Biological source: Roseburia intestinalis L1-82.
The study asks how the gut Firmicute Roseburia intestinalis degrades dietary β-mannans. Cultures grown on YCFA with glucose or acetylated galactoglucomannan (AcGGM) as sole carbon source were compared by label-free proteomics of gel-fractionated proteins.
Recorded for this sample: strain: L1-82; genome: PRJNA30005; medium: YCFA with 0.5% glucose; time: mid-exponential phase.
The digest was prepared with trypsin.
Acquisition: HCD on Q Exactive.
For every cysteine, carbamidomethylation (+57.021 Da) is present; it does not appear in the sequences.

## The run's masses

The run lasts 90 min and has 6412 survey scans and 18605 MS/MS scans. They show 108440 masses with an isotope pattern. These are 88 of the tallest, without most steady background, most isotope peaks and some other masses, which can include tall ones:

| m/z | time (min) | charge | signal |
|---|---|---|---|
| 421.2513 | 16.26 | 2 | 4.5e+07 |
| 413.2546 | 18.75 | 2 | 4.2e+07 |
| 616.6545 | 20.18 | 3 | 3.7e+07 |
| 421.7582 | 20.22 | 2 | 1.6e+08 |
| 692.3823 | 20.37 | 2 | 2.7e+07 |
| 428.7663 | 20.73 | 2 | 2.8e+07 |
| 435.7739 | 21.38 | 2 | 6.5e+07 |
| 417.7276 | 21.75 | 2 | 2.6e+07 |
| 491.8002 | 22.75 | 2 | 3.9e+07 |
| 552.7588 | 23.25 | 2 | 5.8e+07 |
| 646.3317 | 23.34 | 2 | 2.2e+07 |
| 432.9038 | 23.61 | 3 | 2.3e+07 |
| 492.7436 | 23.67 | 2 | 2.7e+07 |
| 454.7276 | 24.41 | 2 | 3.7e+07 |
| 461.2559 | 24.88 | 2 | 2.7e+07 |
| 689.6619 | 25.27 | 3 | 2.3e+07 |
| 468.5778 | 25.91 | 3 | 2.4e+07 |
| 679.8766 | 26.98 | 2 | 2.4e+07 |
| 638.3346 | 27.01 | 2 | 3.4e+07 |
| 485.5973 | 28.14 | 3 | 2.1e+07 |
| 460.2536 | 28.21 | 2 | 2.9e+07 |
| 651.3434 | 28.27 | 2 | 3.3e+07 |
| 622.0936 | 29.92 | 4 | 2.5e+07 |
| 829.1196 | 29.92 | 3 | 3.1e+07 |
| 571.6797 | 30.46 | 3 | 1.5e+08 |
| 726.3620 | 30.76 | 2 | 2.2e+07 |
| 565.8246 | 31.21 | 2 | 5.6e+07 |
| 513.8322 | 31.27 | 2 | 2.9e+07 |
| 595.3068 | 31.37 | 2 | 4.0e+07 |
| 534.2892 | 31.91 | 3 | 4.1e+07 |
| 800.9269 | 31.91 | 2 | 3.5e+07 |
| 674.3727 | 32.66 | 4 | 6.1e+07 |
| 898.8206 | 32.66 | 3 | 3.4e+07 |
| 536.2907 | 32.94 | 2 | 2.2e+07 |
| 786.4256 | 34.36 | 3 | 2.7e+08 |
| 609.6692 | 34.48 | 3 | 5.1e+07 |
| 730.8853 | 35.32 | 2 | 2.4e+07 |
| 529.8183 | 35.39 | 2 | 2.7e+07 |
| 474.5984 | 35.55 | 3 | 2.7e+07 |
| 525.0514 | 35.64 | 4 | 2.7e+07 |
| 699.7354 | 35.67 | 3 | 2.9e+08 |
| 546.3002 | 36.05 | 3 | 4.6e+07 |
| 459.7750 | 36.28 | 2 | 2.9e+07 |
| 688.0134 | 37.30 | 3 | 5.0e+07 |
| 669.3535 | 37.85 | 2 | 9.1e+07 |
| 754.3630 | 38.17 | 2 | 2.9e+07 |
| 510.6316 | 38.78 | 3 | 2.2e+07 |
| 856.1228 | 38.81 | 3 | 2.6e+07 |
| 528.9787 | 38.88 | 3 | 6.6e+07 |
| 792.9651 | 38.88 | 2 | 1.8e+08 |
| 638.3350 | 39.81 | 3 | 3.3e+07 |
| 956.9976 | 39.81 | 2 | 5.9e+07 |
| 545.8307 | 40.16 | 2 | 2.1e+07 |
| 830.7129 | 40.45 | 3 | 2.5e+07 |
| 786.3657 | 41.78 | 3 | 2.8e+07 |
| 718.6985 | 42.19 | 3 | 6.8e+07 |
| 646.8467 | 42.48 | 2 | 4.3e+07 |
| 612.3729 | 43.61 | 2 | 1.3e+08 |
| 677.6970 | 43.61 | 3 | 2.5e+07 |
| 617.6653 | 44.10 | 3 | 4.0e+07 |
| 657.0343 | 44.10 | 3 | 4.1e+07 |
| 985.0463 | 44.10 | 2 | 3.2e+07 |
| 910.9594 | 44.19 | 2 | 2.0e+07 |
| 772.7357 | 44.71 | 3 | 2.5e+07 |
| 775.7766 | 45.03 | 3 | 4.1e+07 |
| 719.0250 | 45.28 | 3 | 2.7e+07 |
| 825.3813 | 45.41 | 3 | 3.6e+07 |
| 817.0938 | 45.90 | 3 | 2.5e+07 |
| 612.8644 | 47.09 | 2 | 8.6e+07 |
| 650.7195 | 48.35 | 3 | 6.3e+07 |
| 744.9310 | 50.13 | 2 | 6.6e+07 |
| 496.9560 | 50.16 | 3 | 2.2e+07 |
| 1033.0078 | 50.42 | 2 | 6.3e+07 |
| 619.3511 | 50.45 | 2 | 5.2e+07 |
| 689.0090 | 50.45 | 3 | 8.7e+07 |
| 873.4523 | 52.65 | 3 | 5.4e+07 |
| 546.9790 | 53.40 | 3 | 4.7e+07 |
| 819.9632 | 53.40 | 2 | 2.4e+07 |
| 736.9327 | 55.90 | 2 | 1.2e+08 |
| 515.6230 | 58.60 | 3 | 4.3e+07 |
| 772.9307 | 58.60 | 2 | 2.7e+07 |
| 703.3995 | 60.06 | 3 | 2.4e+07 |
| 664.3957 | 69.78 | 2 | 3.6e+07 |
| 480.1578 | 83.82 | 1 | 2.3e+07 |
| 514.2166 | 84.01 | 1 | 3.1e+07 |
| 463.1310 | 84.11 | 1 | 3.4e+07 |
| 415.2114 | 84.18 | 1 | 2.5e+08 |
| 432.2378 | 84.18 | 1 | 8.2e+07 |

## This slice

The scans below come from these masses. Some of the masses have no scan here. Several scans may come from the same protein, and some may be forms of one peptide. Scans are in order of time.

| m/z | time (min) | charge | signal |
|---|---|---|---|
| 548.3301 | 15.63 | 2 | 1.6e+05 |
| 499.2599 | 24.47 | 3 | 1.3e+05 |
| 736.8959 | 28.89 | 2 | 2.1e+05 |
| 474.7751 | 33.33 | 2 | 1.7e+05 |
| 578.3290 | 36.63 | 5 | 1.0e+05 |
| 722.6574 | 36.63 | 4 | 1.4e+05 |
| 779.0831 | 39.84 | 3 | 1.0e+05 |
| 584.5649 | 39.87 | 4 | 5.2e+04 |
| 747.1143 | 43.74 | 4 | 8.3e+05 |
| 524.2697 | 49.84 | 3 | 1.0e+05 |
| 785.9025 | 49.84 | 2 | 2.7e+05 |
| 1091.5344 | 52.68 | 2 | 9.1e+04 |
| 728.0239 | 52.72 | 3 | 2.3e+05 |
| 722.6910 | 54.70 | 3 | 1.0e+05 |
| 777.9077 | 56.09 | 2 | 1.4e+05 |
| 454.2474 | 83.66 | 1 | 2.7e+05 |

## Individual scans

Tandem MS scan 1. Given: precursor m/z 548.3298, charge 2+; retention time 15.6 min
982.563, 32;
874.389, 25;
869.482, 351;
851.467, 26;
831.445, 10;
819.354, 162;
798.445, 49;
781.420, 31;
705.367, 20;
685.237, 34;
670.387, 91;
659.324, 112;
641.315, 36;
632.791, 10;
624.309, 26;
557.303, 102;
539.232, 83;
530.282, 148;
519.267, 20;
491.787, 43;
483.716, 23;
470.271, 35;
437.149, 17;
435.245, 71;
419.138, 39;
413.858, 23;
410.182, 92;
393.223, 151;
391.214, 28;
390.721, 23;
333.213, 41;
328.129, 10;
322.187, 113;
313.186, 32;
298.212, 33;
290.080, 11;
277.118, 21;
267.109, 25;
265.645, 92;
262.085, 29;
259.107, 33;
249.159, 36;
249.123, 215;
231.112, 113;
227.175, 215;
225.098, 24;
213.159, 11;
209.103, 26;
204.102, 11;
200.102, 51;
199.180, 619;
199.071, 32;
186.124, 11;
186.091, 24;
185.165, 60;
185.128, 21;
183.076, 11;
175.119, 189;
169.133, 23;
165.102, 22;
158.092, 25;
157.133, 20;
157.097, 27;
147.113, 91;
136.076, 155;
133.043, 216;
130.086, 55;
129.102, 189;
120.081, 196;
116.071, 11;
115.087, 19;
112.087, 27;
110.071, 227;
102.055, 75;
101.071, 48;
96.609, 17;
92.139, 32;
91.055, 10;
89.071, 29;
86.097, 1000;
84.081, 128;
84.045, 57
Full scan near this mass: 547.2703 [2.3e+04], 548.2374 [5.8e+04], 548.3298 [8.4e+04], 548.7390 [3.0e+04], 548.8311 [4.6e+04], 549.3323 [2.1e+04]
Labelled peaks:
147.113 → y1
333.213 → y3
470.271 → y4
557.303 → y5
670.387 → y6
798.445 → y7
869.482 → y8
435.245 → y8^2+
982.563 → y9
491.787 → y9^2+
227.175 → b2
298.212 → b3
129.102 → y1-H2O
130.086 → y1-NH3
781.420 → y7-NH3
390.721 → y7-H2O^2+
391.214 → y7-NH3^2+
851.467 → y8-H2O
199.180 → a2
157.133 → IA-CO internal
185.128 → IA internal
200.102 → AQ internal
225.098 → SH internal
313.186 → IAQ internal
84.045 → Q-NH3 immonium
84.081 → K-NH3 immonium
86.097 → L/I immonium
101.071 → Q immonium
110.071 → H immonium
Proposed peptide: IIAQISHSVK
Conf.: almost certain
Lower-ranked matches: -
Source protein: Glycerol uptake operon antiterminator regulatory protein (glpP, C7GAT0)
Likely co-fragmented peptide: EFCEHAFR, charge 2, m/z 548.24; its peaks: y1 175.119, b2 277.118, y2 322.187, y3 393.223, b3 437.149, y4 530.282, y5 659.324, y6 819.354

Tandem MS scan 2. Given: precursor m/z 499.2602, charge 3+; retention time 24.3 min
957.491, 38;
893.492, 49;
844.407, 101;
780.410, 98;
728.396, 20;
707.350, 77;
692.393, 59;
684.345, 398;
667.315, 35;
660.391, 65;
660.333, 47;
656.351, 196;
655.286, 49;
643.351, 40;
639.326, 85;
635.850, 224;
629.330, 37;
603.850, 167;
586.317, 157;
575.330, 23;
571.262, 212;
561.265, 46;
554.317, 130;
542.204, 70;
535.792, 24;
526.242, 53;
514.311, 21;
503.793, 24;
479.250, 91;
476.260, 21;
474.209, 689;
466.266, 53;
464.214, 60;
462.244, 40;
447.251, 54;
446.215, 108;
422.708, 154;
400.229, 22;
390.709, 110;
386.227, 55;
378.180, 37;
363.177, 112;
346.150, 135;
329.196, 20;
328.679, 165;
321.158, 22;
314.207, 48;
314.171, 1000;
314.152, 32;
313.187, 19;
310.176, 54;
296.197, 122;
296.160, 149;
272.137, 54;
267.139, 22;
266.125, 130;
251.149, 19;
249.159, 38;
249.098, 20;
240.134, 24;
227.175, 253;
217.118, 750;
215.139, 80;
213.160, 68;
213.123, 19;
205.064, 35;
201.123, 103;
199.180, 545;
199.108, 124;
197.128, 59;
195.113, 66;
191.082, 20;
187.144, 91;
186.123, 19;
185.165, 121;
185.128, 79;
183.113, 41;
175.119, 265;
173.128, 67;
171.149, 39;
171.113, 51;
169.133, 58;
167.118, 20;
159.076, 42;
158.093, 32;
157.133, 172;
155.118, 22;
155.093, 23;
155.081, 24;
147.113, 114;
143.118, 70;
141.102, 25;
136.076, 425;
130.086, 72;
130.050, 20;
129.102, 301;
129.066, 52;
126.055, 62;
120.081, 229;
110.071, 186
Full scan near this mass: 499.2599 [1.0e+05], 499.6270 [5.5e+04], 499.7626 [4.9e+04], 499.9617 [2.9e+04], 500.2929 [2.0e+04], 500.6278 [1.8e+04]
Labelled peaks:
147.113 → y1
310.176 → y2
466.266 → y4
629.330 → y5
728.396 → y6
266.125 → b2
542.204 → b4
655.286 → b5
129.102 → y1-H2O
130.086 → y1-NH3
249.098 → b2-NH3
110.071 → H immonium
136.076 → Y immonium
Proposed peptide: HQM[Oxidation]EIIVYGVYK
Conf.: highly likely
Lower-ranked matches: -
Source protein: Oligo-1,6-glucosidase (malL, C7G9C2)

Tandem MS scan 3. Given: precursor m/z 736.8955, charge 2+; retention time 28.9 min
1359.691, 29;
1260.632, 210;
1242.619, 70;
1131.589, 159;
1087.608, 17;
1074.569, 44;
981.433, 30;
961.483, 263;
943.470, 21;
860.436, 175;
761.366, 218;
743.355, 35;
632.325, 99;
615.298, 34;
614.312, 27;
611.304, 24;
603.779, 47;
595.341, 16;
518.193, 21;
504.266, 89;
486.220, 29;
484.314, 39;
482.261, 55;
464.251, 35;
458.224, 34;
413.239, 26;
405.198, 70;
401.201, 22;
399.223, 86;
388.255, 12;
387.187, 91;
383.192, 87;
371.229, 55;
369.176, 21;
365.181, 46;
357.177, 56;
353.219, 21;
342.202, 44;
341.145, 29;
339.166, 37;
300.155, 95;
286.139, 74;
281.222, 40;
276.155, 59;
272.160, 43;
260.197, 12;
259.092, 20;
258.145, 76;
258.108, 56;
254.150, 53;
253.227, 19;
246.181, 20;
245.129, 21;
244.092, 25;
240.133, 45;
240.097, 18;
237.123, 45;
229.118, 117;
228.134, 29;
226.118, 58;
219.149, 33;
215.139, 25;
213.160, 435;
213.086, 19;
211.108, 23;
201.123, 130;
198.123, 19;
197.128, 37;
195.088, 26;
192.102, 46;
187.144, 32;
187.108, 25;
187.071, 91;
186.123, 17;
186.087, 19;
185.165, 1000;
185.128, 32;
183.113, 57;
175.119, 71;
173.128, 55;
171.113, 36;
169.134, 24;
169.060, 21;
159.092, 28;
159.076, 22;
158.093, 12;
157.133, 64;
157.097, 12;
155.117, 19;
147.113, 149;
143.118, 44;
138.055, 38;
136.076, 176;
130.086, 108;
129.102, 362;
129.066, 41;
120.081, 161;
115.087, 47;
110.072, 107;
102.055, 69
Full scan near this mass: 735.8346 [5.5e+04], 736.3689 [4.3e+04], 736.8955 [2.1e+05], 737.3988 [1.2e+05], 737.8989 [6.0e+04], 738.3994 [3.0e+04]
Labelled peaks:
147.113 → y1
276.155 → y2
405.198 → y3
504.266 → y4
632.325 → y5
761.366 → y6
860.436 → y7
961.483 → y8
1074.569 → y9
1131.589 → y10
1260.632 → y11
1359.691 → y12
213.160 → b2
342.202 → b3
399.223 → b4
129.102 → y1-H2O
130.086 → y1-NH3
258.145 → y2-H2O
387.187 → y3-H2O
614.312 → y5-H2O
615.298 → y5-NH3
743.355 → y6-H2O
943.470 → y8-H2O
1242.619 → y11-H2O
595.341 → b6-H2O
185.165 → a2
371.229 → a4
143.118 → GL-CO internal
159.076 → EG-CO internal
169.060 → EG-H2O internal
171.113 → GL internal
173.128 → TV-CO internal
183.113 → TV-H2O internal
187.071 → EG internal
187.144 → LT-CO internal
197.128 → LT-H2O internal
201.123 → TV internal
211.108 → VE-H2O internal
215.139 → LT internal
228.134 → QV internal
229.118 → VE internal
240.097 → EQ-H2O internal
254.150 → GLT-H2O internal
258.108 → EQ internal
259.092 → EE internal
272.160 → GLT internal
286.139 → VEG internal
300.155 → EGL internal
339.166 → VEQ-H2O internal
357.177 → VEQ internal
401.201 → EGLT internal
458.224 → TVEQ internal
486.220 → EQVE internal
102.055 → E immonium
Proposed peptide: LVEGLTVEQVEEK
Conf.: almost certain
Lower-ranked matches: -
Source protein: ribonucleoside-diphosphate reductase (RIL182_00720, C7G9N1)

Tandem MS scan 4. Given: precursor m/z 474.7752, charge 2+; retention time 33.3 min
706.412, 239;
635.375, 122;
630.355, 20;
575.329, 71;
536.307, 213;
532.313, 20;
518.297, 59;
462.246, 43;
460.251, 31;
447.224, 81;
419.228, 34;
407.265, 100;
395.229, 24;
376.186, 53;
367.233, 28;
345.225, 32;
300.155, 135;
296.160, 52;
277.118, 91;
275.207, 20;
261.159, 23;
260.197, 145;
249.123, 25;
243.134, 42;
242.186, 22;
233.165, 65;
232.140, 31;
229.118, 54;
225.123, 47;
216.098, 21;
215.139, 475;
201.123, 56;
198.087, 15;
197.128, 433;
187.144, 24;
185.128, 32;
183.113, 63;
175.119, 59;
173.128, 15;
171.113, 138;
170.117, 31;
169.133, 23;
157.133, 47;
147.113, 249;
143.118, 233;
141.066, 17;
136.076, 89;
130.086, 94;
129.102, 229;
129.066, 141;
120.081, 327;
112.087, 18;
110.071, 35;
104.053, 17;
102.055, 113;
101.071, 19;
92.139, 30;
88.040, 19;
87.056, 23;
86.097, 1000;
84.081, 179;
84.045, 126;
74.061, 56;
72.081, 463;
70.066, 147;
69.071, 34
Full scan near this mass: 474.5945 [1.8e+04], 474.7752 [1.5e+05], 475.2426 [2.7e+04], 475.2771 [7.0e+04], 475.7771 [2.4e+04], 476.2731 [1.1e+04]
Labelled peaks:
147.113 → y1
260.197 → y2
407.265 → y3
536.307 → y4
635.375 → y5
706.412 → y6
243.134 → b2
129.102 → y1-H2O
130.086 → y1-NH3
242.186 → y2-H2O
518.297 → y4-H2O
225.123 → b2-H2O
296.160 → b3-H2O
395.229 → b4-H2O
102.055 → a1
215.139 → a2
143.118 → AV-CO internal
157.133 → IA-CO internal
171.113 → AV internal
185.128 → IA internal
201.123 → VE-CO internal
229.118 → VE internal
233.165 → FI-CO internal
249.123 → EF-CO internal
261.159 → FI internal
277.118 → EF internal
300.155 → AVE internal
376.186 → VEF internal
447.224 → AVEF internal
72.081 → V immonium
84.045 → E-H2O immonium
84.081 → K-NH3 immonium
86.097 → L/I immonium
120.081 → F immonium
Proposed peptide: EIAVEFIK
Conf.: almost certain
Lower-ranked matches: -
Source protein: Glycerol uptake operon antiterminator regulatory protein (glpP, C7GAT0)

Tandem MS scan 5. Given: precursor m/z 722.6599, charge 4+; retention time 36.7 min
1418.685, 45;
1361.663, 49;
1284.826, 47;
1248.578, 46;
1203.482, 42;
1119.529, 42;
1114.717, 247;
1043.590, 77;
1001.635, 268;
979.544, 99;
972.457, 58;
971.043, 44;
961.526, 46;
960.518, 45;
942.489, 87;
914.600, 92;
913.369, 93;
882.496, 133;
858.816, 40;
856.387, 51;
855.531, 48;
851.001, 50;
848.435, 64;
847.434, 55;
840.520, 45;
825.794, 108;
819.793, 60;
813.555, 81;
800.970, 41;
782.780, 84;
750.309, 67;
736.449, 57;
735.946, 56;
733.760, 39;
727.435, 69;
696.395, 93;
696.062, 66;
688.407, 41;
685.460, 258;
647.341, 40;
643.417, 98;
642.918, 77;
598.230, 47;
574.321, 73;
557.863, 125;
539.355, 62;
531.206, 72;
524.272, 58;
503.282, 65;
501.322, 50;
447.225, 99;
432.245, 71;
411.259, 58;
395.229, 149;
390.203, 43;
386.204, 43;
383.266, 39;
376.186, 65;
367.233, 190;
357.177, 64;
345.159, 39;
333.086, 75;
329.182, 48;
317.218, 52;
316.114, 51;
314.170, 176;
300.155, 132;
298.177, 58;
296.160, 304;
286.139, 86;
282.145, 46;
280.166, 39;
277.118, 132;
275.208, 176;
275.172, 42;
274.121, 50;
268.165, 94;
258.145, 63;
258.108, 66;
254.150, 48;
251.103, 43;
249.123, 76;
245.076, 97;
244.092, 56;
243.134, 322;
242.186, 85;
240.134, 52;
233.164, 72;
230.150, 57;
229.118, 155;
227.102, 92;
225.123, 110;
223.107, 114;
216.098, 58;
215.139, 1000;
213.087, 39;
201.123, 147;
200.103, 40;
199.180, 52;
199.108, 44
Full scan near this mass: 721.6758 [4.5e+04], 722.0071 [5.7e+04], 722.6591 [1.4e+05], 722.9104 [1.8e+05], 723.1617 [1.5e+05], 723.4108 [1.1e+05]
Labelled peaks:
275.208 → y2
685.460 → y6
813.555 → y7
914.600 → y8
1001.635 → y9
501.322 → y9^2+
1114.717 → y10
557.863 → y10^2+
1284.826 → y12
642.918 → y12^2+
735.946 → y14^2+
979.544 → y18^2+
1043.590 → y19^2+
696.062 → y19^3+
733.760 → y20^3+
782.780 → y21^3+
825.794 → y22^3+
858.816 → y23^3+
882.496 → y24^3+
243.134 → b2
314.170 → b3
727.435 → y14-NH3^2+
225.123 → b2-H2O
296.160 → b3-H2O
395.229 → b4-H2O
524.272 → b5-H2O
215.139 → a2
201.123 → IS internal
229.118 → VE internal
230.150 → TK internal
240.134 → KE-H2O internal
242.186 → IK internal
244.092 → ADG internal
249.123 → EF-CO internal
258.108 → EQ internal
258.145 → KE internal
277.118 → EF internal
280.166 → PSL-H2O internal
282.145 → AVE-H2O internal
286.139 → DGI internal
298.177 → PSL internal
300.155 → AVE internal
316.114 → EAD internal
357.177 → ADGI internal
376.186 → VEF internal
386.204 → KEQ internal
390.203 → EFI internal
411.259 → PSLI internal
447.225 → AVEF internal
539.355 → PSLIK internal
643.417 → y12^2+ M+1
696.395 → y19^3+ M+1
736.449 → y14^2+ M+1
Proposed peptide: EIAVEFIKEQTEADGIISTKPSLIKK
Conf.: almost certain
Lower-ranked matches: -
Source protein: Glycerol uptake operon antiterminator regulatory protein (glpP, C7GAT0)

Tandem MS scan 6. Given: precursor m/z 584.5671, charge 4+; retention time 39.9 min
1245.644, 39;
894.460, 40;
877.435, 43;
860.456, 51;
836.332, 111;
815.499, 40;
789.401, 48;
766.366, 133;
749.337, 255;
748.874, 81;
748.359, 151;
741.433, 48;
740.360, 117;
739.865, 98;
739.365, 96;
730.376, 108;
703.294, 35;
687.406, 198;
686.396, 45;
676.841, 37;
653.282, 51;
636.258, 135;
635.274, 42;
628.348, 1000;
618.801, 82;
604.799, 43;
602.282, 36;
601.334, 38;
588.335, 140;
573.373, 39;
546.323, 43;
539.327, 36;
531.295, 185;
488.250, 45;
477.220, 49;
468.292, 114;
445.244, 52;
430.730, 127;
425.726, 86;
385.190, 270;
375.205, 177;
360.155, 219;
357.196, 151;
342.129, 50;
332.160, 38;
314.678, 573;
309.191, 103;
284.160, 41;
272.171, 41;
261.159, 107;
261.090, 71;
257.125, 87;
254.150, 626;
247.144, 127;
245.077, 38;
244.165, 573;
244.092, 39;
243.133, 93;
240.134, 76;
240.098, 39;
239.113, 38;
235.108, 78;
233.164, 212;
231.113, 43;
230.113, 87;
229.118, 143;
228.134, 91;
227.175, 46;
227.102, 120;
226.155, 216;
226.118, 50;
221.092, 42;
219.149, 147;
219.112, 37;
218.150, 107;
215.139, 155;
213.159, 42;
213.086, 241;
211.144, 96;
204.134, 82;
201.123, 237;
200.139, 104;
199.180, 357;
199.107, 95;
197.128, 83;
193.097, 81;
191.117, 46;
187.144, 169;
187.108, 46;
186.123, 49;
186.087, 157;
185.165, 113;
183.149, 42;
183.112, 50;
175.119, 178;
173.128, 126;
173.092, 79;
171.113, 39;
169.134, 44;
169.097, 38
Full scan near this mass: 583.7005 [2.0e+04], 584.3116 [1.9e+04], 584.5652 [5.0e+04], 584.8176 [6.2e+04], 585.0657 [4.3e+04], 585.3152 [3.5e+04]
Labelled peaks:
244.165 → y2
375.205 → y3
531.295 → y5
628.348 → y6
314.678 → y6^2+
741.433 → y7
257.125 → b2
653.282 → b5
766.366 → b6
894.460 → b7
730.376 → b19^3+
226.155 → y2-H2O
357.196 → y3-H2O
239.113 → b2-H2O
240.098 → b2-NH3
635.274 → b5-H2O
636.258 → b5-NH3
749.337 → b6-NH3
877.435 → b7-NH3
618.801 → b10-NH3^2+
739.365 → b12-H2O^2+
739.865 → b12-NH3^2+
254.150 → PGV internal
360.155 → PDF internal
385.190 → PGVM internal
488.250 → KPDF internal
602.282 → PDFIE internal
740.360 → b12-NH3^2+ M+1
Proposed peptide: QQQHMIKPDFIEVLPGVMPK
Conf.: almost certain
Lower-ranked matches: -
Source protein: Glycerol uptake operon antiterminator regulatory protein (glpP, C7GAT0)

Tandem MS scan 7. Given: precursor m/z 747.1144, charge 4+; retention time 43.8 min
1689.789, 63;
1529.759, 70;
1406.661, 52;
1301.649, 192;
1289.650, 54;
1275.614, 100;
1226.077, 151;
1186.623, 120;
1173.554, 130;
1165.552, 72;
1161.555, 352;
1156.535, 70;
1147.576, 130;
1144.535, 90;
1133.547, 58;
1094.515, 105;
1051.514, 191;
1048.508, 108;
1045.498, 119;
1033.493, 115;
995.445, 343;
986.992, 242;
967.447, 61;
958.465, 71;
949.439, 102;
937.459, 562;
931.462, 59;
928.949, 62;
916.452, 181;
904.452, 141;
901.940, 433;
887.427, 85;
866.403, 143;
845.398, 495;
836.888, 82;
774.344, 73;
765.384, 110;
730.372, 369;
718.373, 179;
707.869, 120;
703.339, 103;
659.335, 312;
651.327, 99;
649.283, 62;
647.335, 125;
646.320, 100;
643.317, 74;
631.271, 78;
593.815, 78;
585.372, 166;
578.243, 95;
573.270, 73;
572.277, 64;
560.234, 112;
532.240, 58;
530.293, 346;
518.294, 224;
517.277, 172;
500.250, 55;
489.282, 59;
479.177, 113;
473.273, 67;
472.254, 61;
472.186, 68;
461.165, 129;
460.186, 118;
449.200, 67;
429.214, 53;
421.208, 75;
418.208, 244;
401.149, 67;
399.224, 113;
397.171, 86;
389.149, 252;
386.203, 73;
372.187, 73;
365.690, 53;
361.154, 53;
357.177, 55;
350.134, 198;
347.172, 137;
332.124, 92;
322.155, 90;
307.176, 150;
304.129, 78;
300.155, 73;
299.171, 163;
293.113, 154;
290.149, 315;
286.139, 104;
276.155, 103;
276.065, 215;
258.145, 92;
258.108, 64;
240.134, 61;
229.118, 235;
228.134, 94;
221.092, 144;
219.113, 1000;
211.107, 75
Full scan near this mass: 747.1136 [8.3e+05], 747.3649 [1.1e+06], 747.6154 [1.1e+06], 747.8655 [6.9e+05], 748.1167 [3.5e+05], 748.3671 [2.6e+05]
Labelled peaks: nothing assigned
Proposed peptide: no reliable match

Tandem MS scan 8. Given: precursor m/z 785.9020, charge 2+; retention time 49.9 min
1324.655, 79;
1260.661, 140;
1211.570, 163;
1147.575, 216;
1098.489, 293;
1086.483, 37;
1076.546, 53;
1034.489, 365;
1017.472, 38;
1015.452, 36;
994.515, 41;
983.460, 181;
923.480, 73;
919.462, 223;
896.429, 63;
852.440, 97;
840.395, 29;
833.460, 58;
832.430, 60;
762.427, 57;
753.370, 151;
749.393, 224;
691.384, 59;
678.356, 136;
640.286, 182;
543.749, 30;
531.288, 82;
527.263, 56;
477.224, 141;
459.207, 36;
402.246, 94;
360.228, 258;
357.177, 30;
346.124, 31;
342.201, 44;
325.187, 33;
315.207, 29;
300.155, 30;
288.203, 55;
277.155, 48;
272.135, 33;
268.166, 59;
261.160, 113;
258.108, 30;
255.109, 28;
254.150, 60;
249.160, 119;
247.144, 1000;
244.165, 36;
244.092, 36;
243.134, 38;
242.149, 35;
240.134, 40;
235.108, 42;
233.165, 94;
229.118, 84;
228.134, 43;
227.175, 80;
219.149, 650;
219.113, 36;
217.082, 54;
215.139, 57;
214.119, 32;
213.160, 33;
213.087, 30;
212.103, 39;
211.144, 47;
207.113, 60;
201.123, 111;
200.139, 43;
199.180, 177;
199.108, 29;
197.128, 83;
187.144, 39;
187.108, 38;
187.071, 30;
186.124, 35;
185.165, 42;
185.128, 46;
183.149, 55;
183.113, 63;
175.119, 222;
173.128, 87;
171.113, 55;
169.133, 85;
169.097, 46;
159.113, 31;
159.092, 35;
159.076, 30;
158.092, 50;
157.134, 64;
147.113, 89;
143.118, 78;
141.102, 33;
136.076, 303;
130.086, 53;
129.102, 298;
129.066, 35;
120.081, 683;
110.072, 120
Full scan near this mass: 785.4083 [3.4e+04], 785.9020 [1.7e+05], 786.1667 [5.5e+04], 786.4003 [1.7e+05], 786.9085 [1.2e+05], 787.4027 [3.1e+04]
Labelled peaks:
175.119 → y1
288.203 → y2
402.246 → y3
531.288 → y4
678.356 → y5
749.393 → y6
896.429 → y7
983.460 → y8
1098.489 → y9
1211.570 → y10
1324.655 → y11
247.144 → b2
360.228 → b3
158.092 → y1-NH3
832.430 → y7-CH4SO
919.462 → y8-CH4SO
1034.489 → y9-CH4SO
1147.575 → y10-CH4SO
1260.661 → y11-CH4SO
219.149 → a2
199.180 → LL-CO internal
200.139 → NI-CO internal
201.123 → LD-CO internal
219.113 → AF internal
227.175 → LL internal
228.134 → NI internal
229.118 → LD internal
233.165 → FL-CO internal
244.092 → EN internal
261.160 → FL internal
342.201 → LLD internal
357.177 → ENI internal
120.081 → F immonium
Proposed peptide: VFLLDSM[Oxidation]AFENIR
Conf.: almost certain
Lower-ranked matches: -
Source protein: Glycerol uptake operon antiterminator regulatory protein (glpP, C7GAT0)

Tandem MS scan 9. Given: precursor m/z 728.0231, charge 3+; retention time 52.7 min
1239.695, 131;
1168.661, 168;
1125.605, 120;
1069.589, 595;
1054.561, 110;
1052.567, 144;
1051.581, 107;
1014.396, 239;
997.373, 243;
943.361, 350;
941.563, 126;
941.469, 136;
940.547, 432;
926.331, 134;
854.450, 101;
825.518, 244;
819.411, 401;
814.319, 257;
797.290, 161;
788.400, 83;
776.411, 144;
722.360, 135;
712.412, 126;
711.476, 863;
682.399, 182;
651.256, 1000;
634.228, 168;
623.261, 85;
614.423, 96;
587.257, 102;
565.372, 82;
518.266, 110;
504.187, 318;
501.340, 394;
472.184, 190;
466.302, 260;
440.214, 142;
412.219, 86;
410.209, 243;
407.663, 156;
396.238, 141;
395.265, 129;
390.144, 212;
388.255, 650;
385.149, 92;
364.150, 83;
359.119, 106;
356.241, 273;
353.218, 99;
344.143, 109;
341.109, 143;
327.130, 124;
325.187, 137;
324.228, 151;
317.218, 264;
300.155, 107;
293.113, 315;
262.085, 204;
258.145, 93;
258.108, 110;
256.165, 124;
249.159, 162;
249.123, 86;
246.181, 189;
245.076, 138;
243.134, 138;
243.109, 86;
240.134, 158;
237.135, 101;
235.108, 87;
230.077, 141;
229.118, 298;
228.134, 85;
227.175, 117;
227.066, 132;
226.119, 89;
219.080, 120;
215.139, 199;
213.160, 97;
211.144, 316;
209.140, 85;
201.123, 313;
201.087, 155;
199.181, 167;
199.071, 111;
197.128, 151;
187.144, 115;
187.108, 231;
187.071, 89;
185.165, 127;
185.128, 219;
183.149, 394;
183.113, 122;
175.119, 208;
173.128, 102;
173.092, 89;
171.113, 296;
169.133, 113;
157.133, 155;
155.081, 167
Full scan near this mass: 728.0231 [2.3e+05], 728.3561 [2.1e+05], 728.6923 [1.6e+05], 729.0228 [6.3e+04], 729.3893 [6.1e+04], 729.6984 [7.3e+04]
Labelled peaks:
246.181 → y2
317.218 → y3
388.255 → y4
501.340 → y5
614.423 → y6
711.476 → y7
356.241 → y7^2+
825.518 → y8
940.547 → y9
1069.589 → y10
1168.661 → y11
1239.695 → y12
262.085 → b2
390.144 → b3
504.187 → b4
651.256 → b5
814.319 → b6
943.361 → b7
1014.396 → b8
1051.581 → y10-H2O
1052.567 → y10-NH3
587.257 → b5-CH4SO
634.228 → b5-NH3
797.290 → b6-NH3
926.331 → b7-NH3
997.373 → b8-NH3
623.261 → a5
157.133 → IA-CO internal
171.113 → AV internal
173.092 → EA-CO internal
183.149 → PI-CO internal
185.128 → IA internal
199.181 → II-CO internal
201.087 → EA internal
201.123 → VE-CO internal
211.144 → PI internal
227.066 → ED-H2O internal
227.175 → II internal
229.118 → VE internal
230.077 → DN internal
243.109 → NQ internal
245.076 → ED internal
256.165 → IAA internal
293.113 → YE internal
300.155 → EAV internal
324.228 → PII internal
325.187 → NPI internal
327.130 → DNP internal
341.109 → EDN-H2O internal
344.143 → VED internal
359.119 → EDN internal
364.150 → YEA internal
395.265 → PIIA internal
440.214 → DNPI internal
466.302 → PIIAA internal
565.372 → PIIAAV internal
Proposed peptide: M[Oxidation]NQNFYEAVEDNPIIAAVK
Conf.: almost certain
Lower-ranked matches: -
Source protein: Glycerol uptake operon antiterminator regulatory protein (glpP, C7GAT0)

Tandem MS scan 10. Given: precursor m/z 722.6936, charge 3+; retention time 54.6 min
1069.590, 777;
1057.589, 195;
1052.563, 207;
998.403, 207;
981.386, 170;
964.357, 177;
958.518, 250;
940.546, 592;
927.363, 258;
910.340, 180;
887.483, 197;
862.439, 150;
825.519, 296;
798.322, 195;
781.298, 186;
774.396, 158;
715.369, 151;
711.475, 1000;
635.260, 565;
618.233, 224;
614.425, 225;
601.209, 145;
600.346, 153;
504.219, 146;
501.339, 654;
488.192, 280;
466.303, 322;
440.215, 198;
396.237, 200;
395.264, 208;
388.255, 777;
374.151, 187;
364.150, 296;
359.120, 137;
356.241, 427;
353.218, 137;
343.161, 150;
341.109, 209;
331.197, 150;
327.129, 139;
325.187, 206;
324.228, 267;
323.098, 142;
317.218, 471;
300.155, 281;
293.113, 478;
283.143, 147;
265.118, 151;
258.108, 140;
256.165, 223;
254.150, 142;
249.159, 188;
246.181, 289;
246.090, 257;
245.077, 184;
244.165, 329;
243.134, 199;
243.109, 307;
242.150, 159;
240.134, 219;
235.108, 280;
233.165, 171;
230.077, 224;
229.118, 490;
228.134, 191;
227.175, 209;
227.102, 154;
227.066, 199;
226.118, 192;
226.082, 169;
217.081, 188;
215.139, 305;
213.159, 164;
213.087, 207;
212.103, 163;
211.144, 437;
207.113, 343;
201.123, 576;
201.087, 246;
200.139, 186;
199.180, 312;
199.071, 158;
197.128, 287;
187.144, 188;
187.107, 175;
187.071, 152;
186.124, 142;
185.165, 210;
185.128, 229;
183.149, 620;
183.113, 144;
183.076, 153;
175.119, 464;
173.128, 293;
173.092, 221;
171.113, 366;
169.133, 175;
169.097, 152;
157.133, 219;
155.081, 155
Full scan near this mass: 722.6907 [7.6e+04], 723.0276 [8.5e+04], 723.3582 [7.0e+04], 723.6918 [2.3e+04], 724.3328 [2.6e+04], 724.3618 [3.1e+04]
Against scan 9, the neutral mass is about 15.99 Da lighter. The peaks in common include that scan's y4, y5, y6, y7, y7^2+, y8, y9 and y10. Shifted by that mass: scan 9's b2 to 246.090, b3 to 374.151, b4 to 488.192, b5 to 635.260, b6 to 798.322.
Labelled peaks:
246.181 → y2
317.218 → y3
388.255 → y4
501.339 → y5
614.425 → y6
711.475 → y7
356.241 → y7^2+
825.519 → y8
940.546 → y9
1069.590 → y10
246.090 → b2
374.151 → b3
488.192 → b4
635.260 → b5
798.322 → b6
927.363 → b7
998.403 → b8
1052.563 → y10-NH3
618.233 → b5-NH3
781.298 → b6-NH3
910.340 → b7-NH3
242.150 → AAV internal
256.165 → IAA internal
300.155 → EAV internal
324.228 → PII internal
325.187 → NPI internal
327.129 → DNP internal
341.109 → EDN-H2O internal
359.120 → EDN internal
364.150 → YEA internal
395.264 → PIIA internal
440.215 → DNPI internal
466.303 → PIIAA internal
504.219 → NQNF internal
Proposed peptide: MNQNFYEAVEDNPIIAAVK
Conf.: almost certain
Lower-ranked matches: -
Source protein: Glycerol uptake operon antiterminator regulatory protein (glpP, C7GAT0)

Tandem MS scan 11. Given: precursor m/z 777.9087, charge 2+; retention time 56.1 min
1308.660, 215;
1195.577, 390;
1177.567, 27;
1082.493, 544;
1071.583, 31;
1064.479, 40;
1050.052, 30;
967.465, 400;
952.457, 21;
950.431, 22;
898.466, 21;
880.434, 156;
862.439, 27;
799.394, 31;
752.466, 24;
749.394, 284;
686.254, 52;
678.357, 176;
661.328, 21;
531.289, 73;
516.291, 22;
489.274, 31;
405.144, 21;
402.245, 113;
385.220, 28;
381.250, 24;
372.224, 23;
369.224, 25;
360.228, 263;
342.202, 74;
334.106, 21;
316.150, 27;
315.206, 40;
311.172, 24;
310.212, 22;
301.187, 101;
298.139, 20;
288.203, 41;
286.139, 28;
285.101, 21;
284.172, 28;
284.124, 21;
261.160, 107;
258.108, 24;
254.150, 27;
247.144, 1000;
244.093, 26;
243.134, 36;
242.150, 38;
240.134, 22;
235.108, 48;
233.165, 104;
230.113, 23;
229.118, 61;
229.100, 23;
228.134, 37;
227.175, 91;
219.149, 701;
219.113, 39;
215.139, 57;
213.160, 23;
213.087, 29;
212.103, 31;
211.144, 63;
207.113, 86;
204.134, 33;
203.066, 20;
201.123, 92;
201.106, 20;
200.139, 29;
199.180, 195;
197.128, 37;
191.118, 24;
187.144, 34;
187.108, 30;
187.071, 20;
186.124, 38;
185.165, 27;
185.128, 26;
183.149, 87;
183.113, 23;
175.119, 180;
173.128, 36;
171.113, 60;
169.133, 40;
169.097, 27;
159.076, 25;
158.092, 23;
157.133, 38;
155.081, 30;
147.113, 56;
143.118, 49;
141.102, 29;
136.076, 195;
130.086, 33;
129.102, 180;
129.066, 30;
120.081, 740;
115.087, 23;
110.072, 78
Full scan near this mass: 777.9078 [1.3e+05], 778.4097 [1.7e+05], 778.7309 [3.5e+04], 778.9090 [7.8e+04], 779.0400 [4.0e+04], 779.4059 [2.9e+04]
Compared with scan 8, the neutral mass is about 15.99 Da lighter. Shared peaks include that scan's b2, b3, y1, y2, y3, y4, y5 and y6. Moved by the same mass: that scan's y7 to 880.434, y8 to 967.465, y9 to 1082.493, y10 to 1195.577, y11 to 1308.660.
Labelled peaks:
175.119 → y1
288.203 → y2
402.245 → y3
531.289 → y4
678.357 → y5
749.394 → y6
880.434 → y7
967.465 → y8
1082.493 → y9
1195.577 → y10
1308.660 → y11
247.144 → b2
360.228 → b3
158.092 → y1-NH3
385.220 → y3-NH3
661.328 → y5-NH3
950.431 → y8-NH3
1064.479 → y9-H2O
1177.567 → y10-H2O
219.149 → a2
191.118 → AF-CO internal
199.180 → LL-CO internal
200.139 → NI-CO internal
201.123 → LD-CO internal
203.066 → DS internal
219.113 → AF internal
227.175 → LL internal
228.134 → NI internal
229.118 → LD internal
233.165 → FL-CO internal
244.093 → EN internal
261.160 → FL internal
298.139 → LDS-H2O internal
316.150 → LDS internal
334.106 → DSM internal
342.202 → LLD internal
405.144 → DSMA internal
489.274 → FLLD internal
120.081 → F immonium
Proposed peptide: VFLLDSMAFENIR
Conf.: almost certain
Lower-ranked matches: -
Source protein: Glycerol uptake operon antiterminator regulatory protein (glpP, C7GAT0)
Likely co-fragmented peptide: TGLTADCTSLEIGDFPLVAAPGK, charge 3, m/z 778.40; its peaks: y1 147.113, b2 159.076, y2 204.134, y3 301.187, y4 372.224, y8 752.466, y11 1071.583

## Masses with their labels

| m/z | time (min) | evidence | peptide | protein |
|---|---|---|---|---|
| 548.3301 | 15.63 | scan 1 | IIAQISHSVK | glpP |
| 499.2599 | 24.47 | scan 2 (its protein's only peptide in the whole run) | HQM[Oxidation]EIIVYGVYK | malL (rests on one peptide) |
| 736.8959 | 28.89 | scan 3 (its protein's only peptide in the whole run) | LVEGLTVEQVEEK | ribonucleoside-diphosphate reductase (C7G9N1) (rests on one peptide) |
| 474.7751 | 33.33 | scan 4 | EIAVEFIK | glpP |
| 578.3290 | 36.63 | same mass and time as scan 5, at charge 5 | EIAVEFIKEQTEADGIISTKPSLIKK | glpP |
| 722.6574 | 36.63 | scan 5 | EIAVEFIKEQTEADGIISTKPSLIKK | glpP |
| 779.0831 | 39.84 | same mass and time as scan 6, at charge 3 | QQQHMIKPDFIEVLPGVMPK | glpP |
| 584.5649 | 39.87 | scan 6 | QQQHMIKPDFIEVLPGVMPK | glpP |
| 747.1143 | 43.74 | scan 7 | not assigned | - |
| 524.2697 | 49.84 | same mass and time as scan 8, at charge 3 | VFLLDSM[Oxidation]AFENIR | glpP |
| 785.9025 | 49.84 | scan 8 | VFLLDSM[Oxidation]AFENIR | glpP |
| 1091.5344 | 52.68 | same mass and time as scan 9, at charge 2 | M[Oxidation]NQNFYEAVEDNPIIAAVK | glpP |
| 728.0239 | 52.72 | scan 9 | M[Oxidation]NQNFYEAVEDNPIIAAVK | glpP |
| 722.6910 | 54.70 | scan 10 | MNQNFYEAVEDNPIIAAVK | glpP |
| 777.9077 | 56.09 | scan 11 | VFLLDSMAFENIR | glpP |
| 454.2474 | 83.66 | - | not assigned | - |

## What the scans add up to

- Scans 1, 4, 5, 6, 8, 9, 10 and 11: 6 peptides of Glycerol uptake operon antiterminator regulatory protein (glpP, C7GAT0). These scans cover residues 1-19, 74-99 and 111-153 of its 189 residues.